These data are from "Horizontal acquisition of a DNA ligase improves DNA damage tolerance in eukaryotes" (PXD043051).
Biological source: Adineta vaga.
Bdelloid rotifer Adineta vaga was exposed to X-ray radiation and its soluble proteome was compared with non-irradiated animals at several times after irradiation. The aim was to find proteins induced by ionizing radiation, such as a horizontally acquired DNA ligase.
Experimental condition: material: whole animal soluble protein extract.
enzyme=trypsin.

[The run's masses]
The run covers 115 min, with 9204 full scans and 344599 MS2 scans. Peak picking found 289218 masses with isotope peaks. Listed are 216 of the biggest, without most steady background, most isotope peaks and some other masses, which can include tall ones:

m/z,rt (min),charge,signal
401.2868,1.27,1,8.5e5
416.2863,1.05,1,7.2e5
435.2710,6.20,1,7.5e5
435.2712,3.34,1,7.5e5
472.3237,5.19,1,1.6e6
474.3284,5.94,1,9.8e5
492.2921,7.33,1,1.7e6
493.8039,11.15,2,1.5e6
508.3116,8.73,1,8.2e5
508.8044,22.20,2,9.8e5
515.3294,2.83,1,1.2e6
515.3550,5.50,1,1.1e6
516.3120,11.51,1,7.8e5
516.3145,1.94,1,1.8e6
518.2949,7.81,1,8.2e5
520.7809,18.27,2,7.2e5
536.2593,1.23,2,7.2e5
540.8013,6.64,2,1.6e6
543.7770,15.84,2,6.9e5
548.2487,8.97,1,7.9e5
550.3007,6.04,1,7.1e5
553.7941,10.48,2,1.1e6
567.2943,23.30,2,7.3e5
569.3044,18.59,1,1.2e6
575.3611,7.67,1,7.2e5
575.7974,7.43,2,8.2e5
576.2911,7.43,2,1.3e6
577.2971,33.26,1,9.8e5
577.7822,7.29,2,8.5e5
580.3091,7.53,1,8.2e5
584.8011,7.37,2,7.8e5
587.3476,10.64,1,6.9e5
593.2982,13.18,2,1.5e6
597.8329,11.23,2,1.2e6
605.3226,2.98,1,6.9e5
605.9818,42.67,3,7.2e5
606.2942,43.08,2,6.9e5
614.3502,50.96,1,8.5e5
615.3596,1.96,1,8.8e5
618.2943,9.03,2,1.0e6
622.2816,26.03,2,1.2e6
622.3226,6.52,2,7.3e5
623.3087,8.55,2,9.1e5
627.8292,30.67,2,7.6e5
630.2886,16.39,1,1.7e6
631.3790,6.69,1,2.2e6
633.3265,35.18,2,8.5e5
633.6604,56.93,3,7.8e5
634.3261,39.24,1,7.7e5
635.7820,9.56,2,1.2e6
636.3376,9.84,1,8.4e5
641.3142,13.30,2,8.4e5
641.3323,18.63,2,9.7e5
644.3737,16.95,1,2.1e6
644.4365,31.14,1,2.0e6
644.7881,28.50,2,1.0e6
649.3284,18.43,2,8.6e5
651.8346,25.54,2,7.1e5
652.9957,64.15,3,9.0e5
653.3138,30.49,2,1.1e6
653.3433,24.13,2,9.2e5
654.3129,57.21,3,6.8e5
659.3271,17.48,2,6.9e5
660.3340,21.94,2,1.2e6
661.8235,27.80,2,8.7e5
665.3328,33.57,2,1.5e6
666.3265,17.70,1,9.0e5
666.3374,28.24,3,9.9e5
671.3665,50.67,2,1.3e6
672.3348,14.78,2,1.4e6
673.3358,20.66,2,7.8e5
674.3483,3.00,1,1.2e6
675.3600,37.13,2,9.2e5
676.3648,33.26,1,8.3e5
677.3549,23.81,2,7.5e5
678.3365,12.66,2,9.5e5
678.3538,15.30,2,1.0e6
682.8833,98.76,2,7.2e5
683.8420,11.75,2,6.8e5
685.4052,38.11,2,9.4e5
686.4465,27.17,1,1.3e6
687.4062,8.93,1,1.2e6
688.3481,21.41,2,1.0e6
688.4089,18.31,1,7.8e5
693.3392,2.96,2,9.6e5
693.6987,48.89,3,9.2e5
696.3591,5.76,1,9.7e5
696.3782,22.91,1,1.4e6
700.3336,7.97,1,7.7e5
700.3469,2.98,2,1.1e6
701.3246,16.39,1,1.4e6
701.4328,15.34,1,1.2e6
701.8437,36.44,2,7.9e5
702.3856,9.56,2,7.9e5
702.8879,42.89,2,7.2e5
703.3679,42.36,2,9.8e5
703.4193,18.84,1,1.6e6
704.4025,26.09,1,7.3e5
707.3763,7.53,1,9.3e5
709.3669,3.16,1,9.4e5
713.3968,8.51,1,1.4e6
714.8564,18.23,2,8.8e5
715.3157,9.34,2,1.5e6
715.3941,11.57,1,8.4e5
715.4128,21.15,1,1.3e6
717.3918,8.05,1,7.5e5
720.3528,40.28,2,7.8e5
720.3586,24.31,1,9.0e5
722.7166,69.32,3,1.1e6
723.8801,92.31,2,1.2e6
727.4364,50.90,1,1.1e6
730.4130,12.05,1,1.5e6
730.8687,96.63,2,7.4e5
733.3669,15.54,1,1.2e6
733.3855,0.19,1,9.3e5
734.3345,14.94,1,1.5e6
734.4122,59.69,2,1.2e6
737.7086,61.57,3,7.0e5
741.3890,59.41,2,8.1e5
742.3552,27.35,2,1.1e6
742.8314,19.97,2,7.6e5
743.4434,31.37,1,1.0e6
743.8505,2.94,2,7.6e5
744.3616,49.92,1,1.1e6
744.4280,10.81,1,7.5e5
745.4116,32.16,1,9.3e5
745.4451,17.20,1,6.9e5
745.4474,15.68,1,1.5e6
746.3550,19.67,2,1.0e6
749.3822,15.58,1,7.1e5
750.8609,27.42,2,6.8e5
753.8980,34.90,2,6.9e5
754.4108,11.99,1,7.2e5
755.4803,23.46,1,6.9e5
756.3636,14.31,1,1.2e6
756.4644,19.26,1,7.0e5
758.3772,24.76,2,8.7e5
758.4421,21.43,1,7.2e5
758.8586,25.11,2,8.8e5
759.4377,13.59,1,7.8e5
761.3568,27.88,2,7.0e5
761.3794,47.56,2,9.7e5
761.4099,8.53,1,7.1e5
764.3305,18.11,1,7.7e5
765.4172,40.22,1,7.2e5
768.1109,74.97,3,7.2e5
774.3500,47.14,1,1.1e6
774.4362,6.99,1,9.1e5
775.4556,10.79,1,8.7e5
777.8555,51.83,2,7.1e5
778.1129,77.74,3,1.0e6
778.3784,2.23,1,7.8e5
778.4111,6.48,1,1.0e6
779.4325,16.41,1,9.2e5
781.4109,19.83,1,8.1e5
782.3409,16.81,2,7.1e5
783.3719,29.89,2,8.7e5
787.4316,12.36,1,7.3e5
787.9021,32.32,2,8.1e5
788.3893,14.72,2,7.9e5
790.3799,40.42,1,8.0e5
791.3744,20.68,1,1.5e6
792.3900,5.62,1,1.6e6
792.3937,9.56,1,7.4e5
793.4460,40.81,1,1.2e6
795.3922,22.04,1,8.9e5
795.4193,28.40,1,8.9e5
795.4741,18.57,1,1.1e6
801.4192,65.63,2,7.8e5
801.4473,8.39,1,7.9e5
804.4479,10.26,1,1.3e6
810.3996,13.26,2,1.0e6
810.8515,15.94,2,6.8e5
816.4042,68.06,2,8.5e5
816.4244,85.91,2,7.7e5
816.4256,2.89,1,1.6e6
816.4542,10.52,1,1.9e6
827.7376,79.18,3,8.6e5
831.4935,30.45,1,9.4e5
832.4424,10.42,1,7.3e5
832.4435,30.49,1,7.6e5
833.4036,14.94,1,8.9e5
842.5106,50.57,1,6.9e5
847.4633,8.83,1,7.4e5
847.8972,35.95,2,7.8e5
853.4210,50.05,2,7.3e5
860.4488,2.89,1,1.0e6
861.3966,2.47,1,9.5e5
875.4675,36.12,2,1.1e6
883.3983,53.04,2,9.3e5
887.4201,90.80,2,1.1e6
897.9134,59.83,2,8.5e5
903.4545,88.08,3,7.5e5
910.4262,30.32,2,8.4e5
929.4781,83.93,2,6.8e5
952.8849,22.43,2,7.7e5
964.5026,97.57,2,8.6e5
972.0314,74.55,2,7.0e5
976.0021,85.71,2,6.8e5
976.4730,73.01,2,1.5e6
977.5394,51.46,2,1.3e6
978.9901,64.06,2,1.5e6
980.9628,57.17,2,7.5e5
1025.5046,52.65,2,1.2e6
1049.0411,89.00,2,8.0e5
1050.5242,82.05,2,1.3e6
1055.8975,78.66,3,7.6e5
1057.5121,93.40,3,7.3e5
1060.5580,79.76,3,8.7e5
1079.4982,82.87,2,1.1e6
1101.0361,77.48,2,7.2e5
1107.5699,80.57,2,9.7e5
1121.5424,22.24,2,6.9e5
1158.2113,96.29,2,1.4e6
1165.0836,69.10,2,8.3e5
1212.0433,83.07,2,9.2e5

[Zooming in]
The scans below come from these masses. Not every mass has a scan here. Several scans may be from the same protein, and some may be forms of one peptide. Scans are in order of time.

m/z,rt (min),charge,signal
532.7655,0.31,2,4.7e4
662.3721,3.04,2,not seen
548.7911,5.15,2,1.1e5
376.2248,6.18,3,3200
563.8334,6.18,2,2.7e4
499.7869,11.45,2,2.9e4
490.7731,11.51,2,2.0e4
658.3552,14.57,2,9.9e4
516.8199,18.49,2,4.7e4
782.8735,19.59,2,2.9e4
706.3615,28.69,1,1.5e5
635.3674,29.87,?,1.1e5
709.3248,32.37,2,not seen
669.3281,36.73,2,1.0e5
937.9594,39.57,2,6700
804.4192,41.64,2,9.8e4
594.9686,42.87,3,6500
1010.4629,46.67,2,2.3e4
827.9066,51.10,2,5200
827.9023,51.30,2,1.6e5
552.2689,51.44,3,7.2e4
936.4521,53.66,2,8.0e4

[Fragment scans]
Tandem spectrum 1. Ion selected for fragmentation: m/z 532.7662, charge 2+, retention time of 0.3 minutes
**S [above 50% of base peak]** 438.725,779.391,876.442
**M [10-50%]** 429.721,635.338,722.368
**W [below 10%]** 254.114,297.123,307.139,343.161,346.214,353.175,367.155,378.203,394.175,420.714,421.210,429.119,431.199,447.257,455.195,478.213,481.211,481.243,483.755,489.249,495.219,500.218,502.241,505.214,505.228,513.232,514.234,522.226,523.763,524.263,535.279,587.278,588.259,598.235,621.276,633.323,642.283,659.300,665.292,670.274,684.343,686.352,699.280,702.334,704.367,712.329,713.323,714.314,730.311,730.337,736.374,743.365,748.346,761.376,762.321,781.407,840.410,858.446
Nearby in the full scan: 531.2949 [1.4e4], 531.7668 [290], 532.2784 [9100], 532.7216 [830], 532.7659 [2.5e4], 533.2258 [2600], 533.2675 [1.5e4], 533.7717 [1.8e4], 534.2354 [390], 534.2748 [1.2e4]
Hits: {"STPGSTSTQAK": "98%"}
Fragment annotation:
447.257	y(4)
635.338	y(6)
722.368	y(7)
779.391	y(8)
876.442	y(9)
438.725	y(9)^2
489.249	y(10)^2
343.161	b(4)
353.175	y(7)-NH3^2
761.376	y(8)-H2O
429.721	y(9)-H2O^2
513.232	b(6)-H2O
523.763	prec-H2O^2
524.263	prec-H2O^2 M+1

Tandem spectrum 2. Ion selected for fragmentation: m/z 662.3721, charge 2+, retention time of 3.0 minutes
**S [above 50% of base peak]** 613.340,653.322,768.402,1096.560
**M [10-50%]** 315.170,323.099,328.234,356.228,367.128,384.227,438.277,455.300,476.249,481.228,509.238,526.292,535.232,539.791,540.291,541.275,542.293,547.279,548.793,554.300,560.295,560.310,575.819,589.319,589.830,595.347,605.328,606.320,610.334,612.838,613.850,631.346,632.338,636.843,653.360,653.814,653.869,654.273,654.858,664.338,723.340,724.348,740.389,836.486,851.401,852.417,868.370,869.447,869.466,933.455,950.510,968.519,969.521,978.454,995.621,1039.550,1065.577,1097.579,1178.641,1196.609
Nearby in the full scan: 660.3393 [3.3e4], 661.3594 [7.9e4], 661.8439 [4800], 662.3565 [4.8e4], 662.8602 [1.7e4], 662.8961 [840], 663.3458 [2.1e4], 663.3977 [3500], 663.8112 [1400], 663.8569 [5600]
Hits: {"VKGAVTHAADQVK": "99%"}
Fragment annotation:
560.310	y(5)
631.346	y(6)
768.402	y(7)
869.447	y(8)
968.519	y(9)
1039.550	y(10)
1096.560	y(11)
548.793	y(11)^2
612.838	y(12)^2
356.228	b(4)
455.300	b(5)
950.510	b(10)
539.791	b(11)^2
589.319	b(12)^2
542.293	y(5)-H2O
613.340	y(6)-H2O
852.417	y(8)-NH3
476.249	y(9)-NH3^2
438.277	b(5)-NH3
328.234	a(4)
653.360	prec-H2O^2
653.869	prec-NH3^2
540.291	b(11)^2 M+1
969.521	y(9) M+1

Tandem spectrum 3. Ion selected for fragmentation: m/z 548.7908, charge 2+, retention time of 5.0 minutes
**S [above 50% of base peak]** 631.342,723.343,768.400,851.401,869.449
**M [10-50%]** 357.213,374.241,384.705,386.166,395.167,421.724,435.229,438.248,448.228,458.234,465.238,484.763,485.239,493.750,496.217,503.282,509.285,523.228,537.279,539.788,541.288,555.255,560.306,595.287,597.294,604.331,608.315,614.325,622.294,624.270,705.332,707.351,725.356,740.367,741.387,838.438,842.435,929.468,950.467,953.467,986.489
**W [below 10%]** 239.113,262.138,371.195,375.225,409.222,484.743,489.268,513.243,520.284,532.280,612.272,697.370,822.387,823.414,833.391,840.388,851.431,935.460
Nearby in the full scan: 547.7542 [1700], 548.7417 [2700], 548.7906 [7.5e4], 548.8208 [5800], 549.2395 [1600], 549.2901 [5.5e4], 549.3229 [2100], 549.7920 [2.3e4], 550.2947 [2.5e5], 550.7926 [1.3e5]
Relative to scan 2, this peptide measures about 227.16 Da lighter. Shared peaks include that scan's y(5), y(6), y(7) and y(8). Moved by the same mass: scan 2's b(10) to 723.343 (b(8) here).
Hits: {"GAVTHAADQVK": "99%"}
Fragment annotation:
374.241	y(3)
489.268	y(4)
560.306	y(5)
631.342	y(6)
768.400	y(7)
384.705	y(7)^2
869.449	y(8)
435.229	y(8)^2
484.763	y(9)^2
520.284	y(10)^2
537.279	b(6)
608.315	b(7)
723.343	b(8)
851.401	b(9)
950.467	b(10)
357.213	y(3)-NH3
851.431	y(8)-H2O
448.228	b(5)-H2O
705.332	b(8)-H2O
833.391	b(9)-H2O
509.285	a(6)
539.788	prec-H2O^2
239.113	int. TH
386.166	int. AADQ
395.167	int. HAAD
409.222	int. AVTH

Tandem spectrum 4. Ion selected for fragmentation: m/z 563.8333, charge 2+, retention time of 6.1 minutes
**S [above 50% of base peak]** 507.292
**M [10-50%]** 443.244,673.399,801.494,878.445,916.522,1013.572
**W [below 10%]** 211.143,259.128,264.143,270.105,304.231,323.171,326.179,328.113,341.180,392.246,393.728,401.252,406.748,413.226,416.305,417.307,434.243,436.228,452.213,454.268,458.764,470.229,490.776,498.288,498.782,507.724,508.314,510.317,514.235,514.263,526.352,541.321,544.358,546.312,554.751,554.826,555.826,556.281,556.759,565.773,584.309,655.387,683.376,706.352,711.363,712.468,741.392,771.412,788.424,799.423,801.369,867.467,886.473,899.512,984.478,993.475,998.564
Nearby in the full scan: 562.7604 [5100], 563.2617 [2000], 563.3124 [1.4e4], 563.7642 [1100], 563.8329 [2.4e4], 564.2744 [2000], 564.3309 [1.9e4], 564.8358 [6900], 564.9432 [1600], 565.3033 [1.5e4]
Hits: {"LPDKEQIRK": "99%"}
Fragment annotation:
416.305	y(3)
544.358	y(4)
673.399	y(5)
801.494	y(6)
401.252	y(6)^2
916.522	y(7)
458.764	y(7)^2
1013.572	y(8)
507.292	y(8)^2
211.143	b(2)
454.268	b(4)
711.363	b(6)
490.776	b(8)^2
655.387	y(5)-H2O
392.246	y(6)-H2O^2
498.288	y(8)-H2O^2
498.782	y(8)-NH3^2
683.376	a(6)
554.826	prec-H2O^2
341.180	int. PDK

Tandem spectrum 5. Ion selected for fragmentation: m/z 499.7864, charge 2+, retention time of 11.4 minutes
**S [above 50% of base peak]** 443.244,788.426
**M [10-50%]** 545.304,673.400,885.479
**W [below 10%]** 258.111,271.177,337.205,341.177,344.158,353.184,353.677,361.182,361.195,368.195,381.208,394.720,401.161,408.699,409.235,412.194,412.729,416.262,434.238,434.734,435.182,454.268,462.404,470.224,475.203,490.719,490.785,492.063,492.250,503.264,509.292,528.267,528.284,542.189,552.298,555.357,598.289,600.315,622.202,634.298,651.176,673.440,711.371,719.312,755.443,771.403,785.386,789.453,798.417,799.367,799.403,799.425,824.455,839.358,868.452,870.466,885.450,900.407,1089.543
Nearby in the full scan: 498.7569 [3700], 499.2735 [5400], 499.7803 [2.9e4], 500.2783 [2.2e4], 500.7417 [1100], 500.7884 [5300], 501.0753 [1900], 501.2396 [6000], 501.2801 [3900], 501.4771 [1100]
Relative to scan 4, this peptide measures about 128.09 Da lighter. Shared peaks include scan 4's b(4) and b(6). Moved by the same mass, divided by the ion's charge: scan 4's y(4) to 416.262 (y(3) here), y(5) to 545.304 (y(4) here), y(6) to 673.400 (y(5) here), y(6)^2 to 337.205 (y(5)^2 here), y(7) to 788.426 (y(6) here).
Hits: {"LPDKEQIR": "99%"}
Fragment annotation:
416.262	y(3)
545.304	y(4)
673.400	y(5)
337.205	y(5)^2
788.426	y(6)
394.720	y(6)^2
885.479	y(7)
443.244	y(7)^2
454.268	b(4)
711.371	b(6)
824.455	b(7)
412.729	b(7)^2
271.177	y(2)-NH3
528.284	y(4)-NH3
771.403	y(6)-NH3
868.452	y(7)-NH3
434.238	y(7)-H2O^2
434.734	y(7)-NH3^2
490.785	prec-H2O^2
258.111	int. EQ
470.224	int. PDKE
598.289	int. PDKEQ

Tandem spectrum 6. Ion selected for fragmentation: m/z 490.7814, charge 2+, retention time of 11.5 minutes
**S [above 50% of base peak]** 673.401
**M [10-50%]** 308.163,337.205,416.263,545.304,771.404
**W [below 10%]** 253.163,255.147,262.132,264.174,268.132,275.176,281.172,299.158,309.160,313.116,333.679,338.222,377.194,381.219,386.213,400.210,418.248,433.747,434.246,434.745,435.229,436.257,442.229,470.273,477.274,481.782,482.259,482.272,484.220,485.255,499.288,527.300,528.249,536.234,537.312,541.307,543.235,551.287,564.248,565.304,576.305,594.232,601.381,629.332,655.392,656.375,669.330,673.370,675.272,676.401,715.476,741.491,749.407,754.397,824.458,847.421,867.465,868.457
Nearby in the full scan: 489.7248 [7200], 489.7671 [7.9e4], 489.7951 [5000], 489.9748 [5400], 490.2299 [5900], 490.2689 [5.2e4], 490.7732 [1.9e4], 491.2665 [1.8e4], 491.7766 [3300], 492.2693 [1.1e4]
Relative to scan 5, the neutral mass is about 18.01 Da lighter. The peaks in common include that scan's y(3), y(4), y(5) and y(5)^2. Moved by the same mass, divided by the ion's charge: that scan's b(4) to 436.257, y(7) to 867.465, y(7)^2 to 434.246.
Hits: {"LPD[Dehydrated]KEQIR": "60%"}
Fragment annotation:
416.263	y(3)
545.304	y(4)
673.401	y(5)
337.205	y(5)^2
867.465	y(7)
434.246	y(7)^2
308.163	b(3)
436.257	b(4)
565.304	b(5)
527.300	y(4)-H2O
655.392	y(5)-H2O
656.375	y(5)-NH3
377.194	y(6)-NH3^2
418.248	b(4)-H2O
481.782	prec-H2O^2
482.272	prec-NH3^2
499.288	int. KEQI

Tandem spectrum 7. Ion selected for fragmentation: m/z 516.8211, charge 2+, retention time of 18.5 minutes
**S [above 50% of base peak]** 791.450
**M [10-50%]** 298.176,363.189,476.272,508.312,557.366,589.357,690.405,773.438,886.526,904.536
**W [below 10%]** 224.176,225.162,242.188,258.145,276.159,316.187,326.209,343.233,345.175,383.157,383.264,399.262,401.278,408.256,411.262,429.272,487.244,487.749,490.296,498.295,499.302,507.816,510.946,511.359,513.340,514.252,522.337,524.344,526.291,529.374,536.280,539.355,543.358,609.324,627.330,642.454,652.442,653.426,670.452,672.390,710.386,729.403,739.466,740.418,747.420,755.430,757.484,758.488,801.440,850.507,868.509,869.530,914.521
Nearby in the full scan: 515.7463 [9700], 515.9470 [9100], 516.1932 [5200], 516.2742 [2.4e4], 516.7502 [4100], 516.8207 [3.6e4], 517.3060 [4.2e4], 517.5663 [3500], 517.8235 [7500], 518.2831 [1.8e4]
Hits: {"KLTTIISEK": "99%"}
Fragment annotation:
276.159	y(2)
363.189	y(3)
476.272	y(4)
589.357	y(5)
690.405	y(6)
791.450	y(7)
904.536	y(8)
242.188	b(2)
343.233	b(3)
557.366	b(5)
670.452	b(6)
757.484	b(7)
886.526	b(8)
258.145	y(2)-H2O
345.175	y(3)-H2O
672.390	y(6)-H2O
773.438	y(7)-H2O
224.176	b(2)-H2O
225.162	b(2)-NH3
326.209	b(3)-NH3
539.355	b(5)-H2O
652.442	b(6)-H2O
653.426	b(6)-NH3
739.466	b(7)-H2O
868.509	b(8)-H2O
529.374	a(5)
642.454	a(6)
507.816	prec-H2O^2
508.312	prec-NH3^2
298.176	int. LTT-H2O
316.187	int. LTT
429.272	int. LTTI

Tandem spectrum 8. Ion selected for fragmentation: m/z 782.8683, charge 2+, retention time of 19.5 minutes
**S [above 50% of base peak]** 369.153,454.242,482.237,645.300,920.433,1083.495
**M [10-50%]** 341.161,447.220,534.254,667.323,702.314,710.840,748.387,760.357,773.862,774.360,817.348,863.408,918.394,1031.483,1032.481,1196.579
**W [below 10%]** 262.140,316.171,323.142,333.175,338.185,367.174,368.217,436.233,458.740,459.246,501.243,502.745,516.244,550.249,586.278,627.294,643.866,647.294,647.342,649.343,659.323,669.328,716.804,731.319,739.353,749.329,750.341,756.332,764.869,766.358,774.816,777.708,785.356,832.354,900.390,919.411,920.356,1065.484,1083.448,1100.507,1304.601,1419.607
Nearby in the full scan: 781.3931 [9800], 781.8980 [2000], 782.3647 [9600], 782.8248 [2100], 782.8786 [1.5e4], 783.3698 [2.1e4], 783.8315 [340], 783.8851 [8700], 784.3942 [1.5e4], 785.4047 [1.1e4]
Hits: {"SGSHIYGDTISNADK": "99%"}
Fragment annotation:
262.140	y(2)
333.175	y(3)
447.220	y(4)
534.254	y(5)
647.342	y(6)
748.387	y(7)
863.408	y(8)
920.433	y(9)
1083.495	y(10)
1196.579	y(11)
667.323	y(12)^2
710.840	y(13)^2
739.353	y(14)^2
369.153	b(4)
482.237	b(5)
645.300	b(6)
702.314	b(7)
817.348	b(8)
918.394	b(9)
1031.483	b(10)
516.244	b(10)^2
1065.484	y(10)-H2O
627.294	b(6)-H2O
900.390	b(9)-H2O
1100.507	b(11)-H2O
454.242	a(5)
773.862	prec-H2O^2
774.360	prec-NH3^2
338.185	int. SHI
501.243	int. SHIY
1032.481	b(10) M+1

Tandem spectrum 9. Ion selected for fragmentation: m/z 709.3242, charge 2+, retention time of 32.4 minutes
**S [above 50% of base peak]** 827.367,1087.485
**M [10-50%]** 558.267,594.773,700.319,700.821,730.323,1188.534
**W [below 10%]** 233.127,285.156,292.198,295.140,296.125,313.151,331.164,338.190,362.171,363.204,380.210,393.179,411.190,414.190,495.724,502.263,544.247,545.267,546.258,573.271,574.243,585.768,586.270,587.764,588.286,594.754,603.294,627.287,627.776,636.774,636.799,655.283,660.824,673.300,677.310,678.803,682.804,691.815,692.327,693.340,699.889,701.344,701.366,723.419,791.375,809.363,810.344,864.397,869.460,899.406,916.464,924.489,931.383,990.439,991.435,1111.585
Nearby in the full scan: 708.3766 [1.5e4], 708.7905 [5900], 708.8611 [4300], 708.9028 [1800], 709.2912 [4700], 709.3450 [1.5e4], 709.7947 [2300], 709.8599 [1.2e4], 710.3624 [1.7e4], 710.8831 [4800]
Hits: {"QTTPYPGDGYYR": "99%"}
Fragment annotation:
338.190	y(2)
558.267	y(4)
673.300	y(5)
730.323	y(6)
827.367	y(7)
414.190	y(7)^2
990.439	y(8)
495.724	y(8)^2
1087.485	y(9)
544.247	y(9)^2
1188.534	y(10)
594.773	y(10)^2
331.164	b(3)
655.283	y(5)-H2O
809.363	y(7)-H2O
810.344	y(7)-NH3
585.768	y(10)-H2O^2
586.270	y(10)-NH3^2
636.774	y(11)-NH3^2
313.151	b(3)-H2O
411.190	b(4)-NH3
573.271	b(5)-H2O
574.243	b(5)-NH3
899.406	b(9)-H2O
700.319	prec-H2O^2
700.821	prec-NH3^2
362.171	int. TPY
991.435	y(8) M+1

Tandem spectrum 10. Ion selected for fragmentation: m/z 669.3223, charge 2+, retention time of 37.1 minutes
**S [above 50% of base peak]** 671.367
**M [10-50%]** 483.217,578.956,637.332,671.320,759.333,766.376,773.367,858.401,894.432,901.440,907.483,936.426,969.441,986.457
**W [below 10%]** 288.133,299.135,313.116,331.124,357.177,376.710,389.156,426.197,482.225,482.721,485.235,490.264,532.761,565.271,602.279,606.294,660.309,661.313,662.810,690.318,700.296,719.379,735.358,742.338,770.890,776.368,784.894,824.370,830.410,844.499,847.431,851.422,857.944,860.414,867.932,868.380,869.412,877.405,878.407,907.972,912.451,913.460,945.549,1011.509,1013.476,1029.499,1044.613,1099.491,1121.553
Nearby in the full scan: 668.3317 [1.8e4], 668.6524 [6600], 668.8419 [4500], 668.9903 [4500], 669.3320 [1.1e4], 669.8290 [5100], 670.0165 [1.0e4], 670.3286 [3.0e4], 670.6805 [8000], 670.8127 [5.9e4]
Hits: {"ESNIQEFSVER": "99%"}
Fragment annotation:
490.264	y(4)
637.332	y(5)
766.376	y(6)
894.432	y(7)
1121.553	y(9)
331.124	b(3)
877.405	y(7)-NH3
313.116	b(3)-H2O
426.197	b(4)-H2O
660.309	prec-H2O^2

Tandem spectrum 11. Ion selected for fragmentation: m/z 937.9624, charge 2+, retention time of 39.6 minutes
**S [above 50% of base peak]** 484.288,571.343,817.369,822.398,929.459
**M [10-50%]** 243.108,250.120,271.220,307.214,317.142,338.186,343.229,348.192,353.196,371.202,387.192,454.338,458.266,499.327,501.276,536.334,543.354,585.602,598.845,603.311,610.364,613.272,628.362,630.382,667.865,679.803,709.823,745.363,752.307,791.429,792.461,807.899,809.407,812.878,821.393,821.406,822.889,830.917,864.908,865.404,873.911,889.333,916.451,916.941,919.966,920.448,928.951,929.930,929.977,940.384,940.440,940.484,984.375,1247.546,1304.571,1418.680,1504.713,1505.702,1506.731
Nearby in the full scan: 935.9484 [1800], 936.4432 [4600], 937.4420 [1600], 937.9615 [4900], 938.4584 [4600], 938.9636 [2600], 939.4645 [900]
Hits: {"KITDLGYNC[Carbamidomethyl]YYIHSK": "75%"}
Fragment annotation:
371.202	y(3)
484.288	y(4)
1247.546	y(9)
1304.571	y(10)
817.369	y(13)^2
873.911	y(14)^2
343.229	b(3)
458.266	b(4)
571.343	b(5)
628.362	b(6)
791.429	b(7)
1504.713	b(12)
821.393	b(13)^2
864.908	b(14)^2
353.196	y(3)-H2O
865.404	y(14)-NH3^2
610.364	b(6)-H2O
812.878	b(13)-NH3^2
928.951	prec-H2O^2
929.459	prec-NH3^2

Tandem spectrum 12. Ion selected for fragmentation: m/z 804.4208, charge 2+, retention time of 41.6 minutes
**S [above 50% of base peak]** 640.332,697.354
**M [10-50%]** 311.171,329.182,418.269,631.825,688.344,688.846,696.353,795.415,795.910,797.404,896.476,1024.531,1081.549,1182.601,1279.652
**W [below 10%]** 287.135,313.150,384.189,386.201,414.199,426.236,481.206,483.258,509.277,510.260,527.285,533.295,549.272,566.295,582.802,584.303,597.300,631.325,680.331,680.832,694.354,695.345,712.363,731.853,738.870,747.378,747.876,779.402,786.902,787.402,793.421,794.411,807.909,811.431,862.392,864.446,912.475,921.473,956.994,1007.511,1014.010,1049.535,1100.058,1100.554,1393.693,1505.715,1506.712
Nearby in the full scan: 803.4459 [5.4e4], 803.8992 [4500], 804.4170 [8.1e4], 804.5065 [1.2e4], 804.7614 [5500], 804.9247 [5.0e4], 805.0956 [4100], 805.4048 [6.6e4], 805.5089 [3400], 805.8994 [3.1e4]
Hits: no confident match

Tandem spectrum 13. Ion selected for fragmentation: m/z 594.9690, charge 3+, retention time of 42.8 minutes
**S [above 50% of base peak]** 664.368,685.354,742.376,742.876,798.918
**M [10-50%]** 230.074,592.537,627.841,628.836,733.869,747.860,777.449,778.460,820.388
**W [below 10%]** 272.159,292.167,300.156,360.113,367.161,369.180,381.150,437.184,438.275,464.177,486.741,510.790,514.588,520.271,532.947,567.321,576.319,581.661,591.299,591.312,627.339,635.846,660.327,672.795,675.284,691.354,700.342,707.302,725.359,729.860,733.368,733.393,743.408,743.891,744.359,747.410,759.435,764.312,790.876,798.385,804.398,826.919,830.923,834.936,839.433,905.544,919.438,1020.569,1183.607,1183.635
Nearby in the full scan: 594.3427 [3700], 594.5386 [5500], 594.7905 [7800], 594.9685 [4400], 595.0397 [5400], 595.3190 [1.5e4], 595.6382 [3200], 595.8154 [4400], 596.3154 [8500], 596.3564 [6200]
Hits: {"DAINDAYDKLPEYKK": "99%"}
Fragment annotation:
438.275	y(3)
664.368	y(5)
777.449	y(6)
905.544	y(7)
1020.569	y(8)
510.790	y(8)^2
1183.635	y(9)
627.841	y(10)^2
685.354	y(11)^2
742.376	y(12)^2
798.918	y(13)^2
532.947	y(13)^3
300.156	b(3)
759.435	y(6)-H2O
733.368	y(12)-H2O^2
733.869	y(12)-NH3^2
272.159	a(3)
292.167	int. YK
464.177	int. NDAY
742.876	y(12)^2 M+1

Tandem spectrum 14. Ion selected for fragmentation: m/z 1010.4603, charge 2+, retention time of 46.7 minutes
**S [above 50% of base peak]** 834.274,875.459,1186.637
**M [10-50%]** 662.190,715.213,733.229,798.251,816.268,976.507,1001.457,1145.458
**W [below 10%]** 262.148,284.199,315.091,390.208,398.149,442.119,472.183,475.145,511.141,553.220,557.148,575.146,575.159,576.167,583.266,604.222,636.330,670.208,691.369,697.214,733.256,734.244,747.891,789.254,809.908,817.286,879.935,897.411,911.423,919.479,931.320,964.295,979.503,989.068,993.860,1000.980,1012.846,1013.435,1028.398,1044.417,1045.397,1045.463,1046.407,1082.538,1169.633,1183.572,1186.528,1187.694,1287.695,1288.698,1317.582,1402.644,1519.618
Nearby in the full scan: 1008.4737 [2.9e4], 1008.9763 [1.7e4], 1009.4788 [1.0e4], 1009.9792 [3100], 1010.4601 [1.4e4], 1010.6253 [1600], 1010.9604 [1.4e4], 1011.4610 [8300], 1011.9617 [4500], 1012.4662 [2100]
Hits: none found

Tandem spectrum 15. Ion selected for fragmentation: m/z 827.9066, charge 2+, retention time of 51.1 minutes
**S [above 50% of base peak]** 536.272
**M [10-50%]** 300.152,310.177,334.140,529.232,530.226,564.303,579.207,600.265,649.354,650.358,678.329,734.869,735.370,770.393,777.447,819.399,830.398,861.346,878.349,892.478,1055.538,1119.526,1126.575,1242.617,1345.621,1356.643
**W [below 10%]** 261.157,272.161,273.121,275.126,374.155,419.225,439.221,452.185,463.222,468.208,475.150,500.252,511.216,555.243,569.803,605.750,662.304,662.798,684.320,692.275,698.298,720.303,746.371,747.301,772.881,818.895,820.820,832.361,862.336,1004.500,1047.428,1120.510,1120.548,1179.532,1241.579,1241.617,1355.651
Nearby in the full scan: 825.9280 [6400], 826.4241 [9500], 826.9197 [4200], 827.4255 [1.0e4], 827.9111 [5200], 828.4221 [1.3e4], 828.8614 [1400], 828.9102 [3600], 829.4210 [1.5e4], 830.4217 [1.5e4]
Relative to scan 13, this peptide measures about 128.09 Da lighter. Shared peaks include scan 13's b(3). Shifted by that mass: that scan's y(5) to 536.272 (y(4) here), y(6) to 649.354 (y(5) here), y(7) to 777.447 (y(6) here), y(8) to 892.478 (y(7) here), y(9) to 1055.538 (y(8) here).
Hits: {"DAINDAYDKLPEYK": "99%"}
Fragment annotation:
310.177	y(2)
439.221	y(3)
536.272	y(4)
649.354	y(5)
777.447	y(6)
892.478	y(7)
1055.538	y(8)
1126.575	y(9)
1241.617	y(10)
1355.651	y(11)
678.329	y(11)^2
734.869	y(12)^2
770.393	y(13)^2
300.152	b(3)
529.232	b(5)
600.265	b(6)
878.349	b(8)
1119.526	b(10)
1345.621	b(12)
511.216	b(5)-H2O
272.161	a(3)
818.895	prec-H2O^2
819.399	prec-NH3^2
735.370	y(12)^2 M+1
1242.617	y(10) M+1
1356.643	y(11) M+1

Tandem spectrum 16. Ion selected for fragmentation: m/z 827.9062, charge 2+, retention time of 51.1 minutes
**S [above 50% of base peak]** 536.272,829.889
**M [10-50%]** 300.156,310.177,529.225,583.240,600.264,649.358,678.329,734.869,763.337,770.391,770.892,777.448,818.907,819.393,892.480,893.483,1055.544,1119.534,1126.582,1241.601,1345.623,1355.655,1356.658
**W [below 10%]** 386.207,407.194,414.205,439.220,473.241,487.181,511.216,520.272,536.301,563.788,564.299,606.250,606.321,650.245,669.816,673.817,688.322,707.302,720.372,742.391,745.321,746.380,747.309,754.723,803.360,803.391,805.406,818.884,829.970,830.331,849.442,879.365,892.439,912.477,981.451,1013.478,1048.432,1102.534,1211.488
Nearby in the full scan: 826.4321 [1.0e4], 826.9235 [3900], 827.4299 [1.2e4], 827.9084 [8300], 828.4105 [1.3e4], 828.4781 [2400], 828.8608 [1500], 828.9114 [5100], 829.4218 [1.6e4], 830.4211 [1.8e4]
Same precursor as scan 15 and at about the same time. The peaks in common include that scan's y(7), y(8), y(9), y(10), y(11), y(11)^2, y(12)^2 and y(13)^2.
Hits: {"DAINDAYDKLPEYK": "99%"}
Fragment annotation:
310.177	y(2)
439.220	y(3)
536.272	y(4)
649.358	y(5)
777.448	y(6)
892.480	y(7)
1055.544	y(8)
1126.582	y(9)
563.788	y(9)^2
1241.601	y(10)
1355.655	y(11)
678.329	y(11)^2
734.869	y(12)^2
770.391	y(13)^2
300.156	b(3)
529.225	b(5)
600.264	b(6)
1119.534	b(10)
1345.623	b(12)
669.816	y(11)-NH3^2
511.216	b(5)-H2O
583.240	b(6)-NH3
745.321	b(7)-H2O
819.393	prec-NH3^2
407.194	int. YDK
770.892	y(13)^2 M+1
893.483	y(7) M+1
1356.658	y(11) M+1

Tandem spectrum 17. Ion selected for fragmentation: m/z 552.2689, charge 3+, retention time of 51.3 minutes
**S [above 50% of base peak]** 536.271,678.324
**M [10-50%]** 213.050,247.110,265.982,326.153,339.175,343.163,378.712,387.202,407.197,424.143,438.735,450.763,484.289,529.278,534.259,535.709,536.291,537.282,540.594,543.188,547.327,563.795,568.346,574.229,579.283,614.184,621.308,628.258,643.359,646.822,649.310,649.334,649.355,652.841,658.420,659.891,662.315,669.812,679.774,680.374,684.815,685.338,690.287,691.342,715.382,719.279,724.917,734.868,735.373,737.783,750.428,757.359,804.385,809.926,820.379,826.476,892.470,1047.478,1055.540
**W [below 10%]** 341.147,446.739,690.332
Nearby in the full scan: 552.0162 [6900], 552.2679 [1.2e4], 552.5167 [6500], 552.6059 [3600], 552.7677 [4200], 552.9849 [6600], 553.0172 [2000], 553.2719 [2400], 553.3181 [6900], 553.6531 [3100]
Same neutral mass as scan 16, in a different charge state and at about the same time. Recurring here: scan 16's y(4), y(5), y(7), y(8), y(9)^2, y(11)^2 and y(12)^2.
Hits: {"DAINDAYDKLPEYK": "99%"}
Fragment annotation:
536.271	y(4)
649.355	y(5)
892.470	y(7)
446.739	y(7)^2
1055.540	y(8)
563.795	y(9)^2
621.308	y(10)^2
678.324	y(11)^2
734.868	y(12)^2
669.812	y(11)-NH3^2
343.163	int. IND
735.373	y(12)^2 M+1

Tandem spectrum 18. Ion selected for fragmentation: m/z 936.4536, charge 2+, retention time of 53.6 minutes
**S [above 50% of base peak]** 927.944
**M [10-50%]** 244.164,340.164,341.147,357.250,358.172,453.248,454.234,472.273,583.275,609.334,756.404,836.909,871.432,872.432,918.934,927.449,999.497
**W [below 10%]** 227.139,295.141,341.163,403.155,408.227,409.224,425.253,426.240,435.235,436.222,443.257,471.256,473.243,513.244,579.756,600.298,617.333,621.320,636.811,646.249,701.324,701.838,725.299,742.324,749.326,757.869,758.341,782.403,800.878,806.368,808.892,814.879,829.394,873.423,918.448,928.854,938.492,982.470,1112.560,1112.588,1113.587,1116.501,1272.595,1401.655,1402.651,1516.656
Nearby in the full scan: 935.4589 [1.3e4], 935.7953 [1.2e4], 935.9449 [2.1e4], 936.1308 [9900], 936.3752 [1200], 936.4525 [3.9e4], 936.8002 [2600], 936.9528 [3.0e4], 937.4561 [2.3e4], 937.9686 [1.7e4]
Hits: unassigned

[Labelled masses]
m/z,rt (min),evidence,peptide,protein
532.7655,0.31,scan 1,STPGSTSTQAK,MICOS complex subunit MIC60 (A0A813YX54)
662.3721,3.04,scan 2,VKGAVTHAADQVK,MICOS complex subunit MIC60 (A0A813YX54)
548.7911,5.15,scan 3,GAVTHAADQVK,MICOS complex subunit MIC60 (A0A813YX54)
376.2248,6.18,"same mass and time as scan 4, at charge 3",LPDKEQIRK,MICOS complex subunit MIC60 (A0A813YX54)
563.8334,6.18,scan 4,LPDKEQIRK,MICOS complex subunit MIC60 (A0A813YX54)
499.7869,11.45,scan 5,LPDKEQIR,MICOS complex subunit MIC60 (A0A813YX54)
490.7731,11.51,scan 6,LPD[Dehydrated]KEQIR (uncertain),"MICOS complex subunit MIC60 (A0A813YX54), if the peptide is right"
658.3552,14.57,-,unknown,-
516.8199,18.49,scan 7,KLTTIISEK,MICOS complex subunit MIC60 (A0A813YX54)
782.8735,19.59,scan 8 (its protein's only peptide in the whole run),SGSHIYGDTISNADK,DNA-(apurinic or apyrimidinic site) lyase (A0A819C1H3) (rests on one peptide)
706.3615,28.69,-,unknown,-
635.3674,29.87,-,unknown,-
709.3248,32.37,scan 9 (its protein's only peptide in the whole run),QTTPYPGDGYYR,Dynein axonemal heavy chain 7 (A0A813U6M7) (rests on one peptide)
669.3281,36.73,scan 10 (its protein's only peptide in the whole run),ESNIQEFSVER,Lysosomal cobalamin transporter (A0A813XCV0) (rests on one peptide)
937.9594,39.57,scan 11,KITDLGYNC[Carbamidomethyl]YYIHSK (uncertain),-
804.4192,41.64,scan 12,unknown,-
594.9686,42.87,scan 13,DAINDAYDKLPEYKK,MICOS complex subunit MIC60 (A0A813YX54)
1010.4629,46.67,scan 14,unknown,-
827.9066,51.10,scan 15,DAINDAYDKLPEYK,MICOS complex subunit MIC60 (A0A813YX54)
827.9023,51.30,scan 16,DAINDAYDKLPEYK,MICOS complex subunit MIC60 (A0A813YX54)
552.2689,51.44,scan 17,DAINDAYDKLPEYK,MICOS complex subunit MIC60 (A0A813YX54)
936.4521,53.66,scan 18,unknown,-

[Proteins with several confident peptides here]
- Scans 1, 2, 3, 4, 5, 7, 13, 15, 16 and 17: 8 peptides of MICOS complex subunit MIC60 (EDS130_LOCUS9248, A0A813YX54, Adineta ricciae). These scans cover residues 41-51, 170-178, 189-197 and 228-255 of its 336 residues. Scan 6 may belong here too.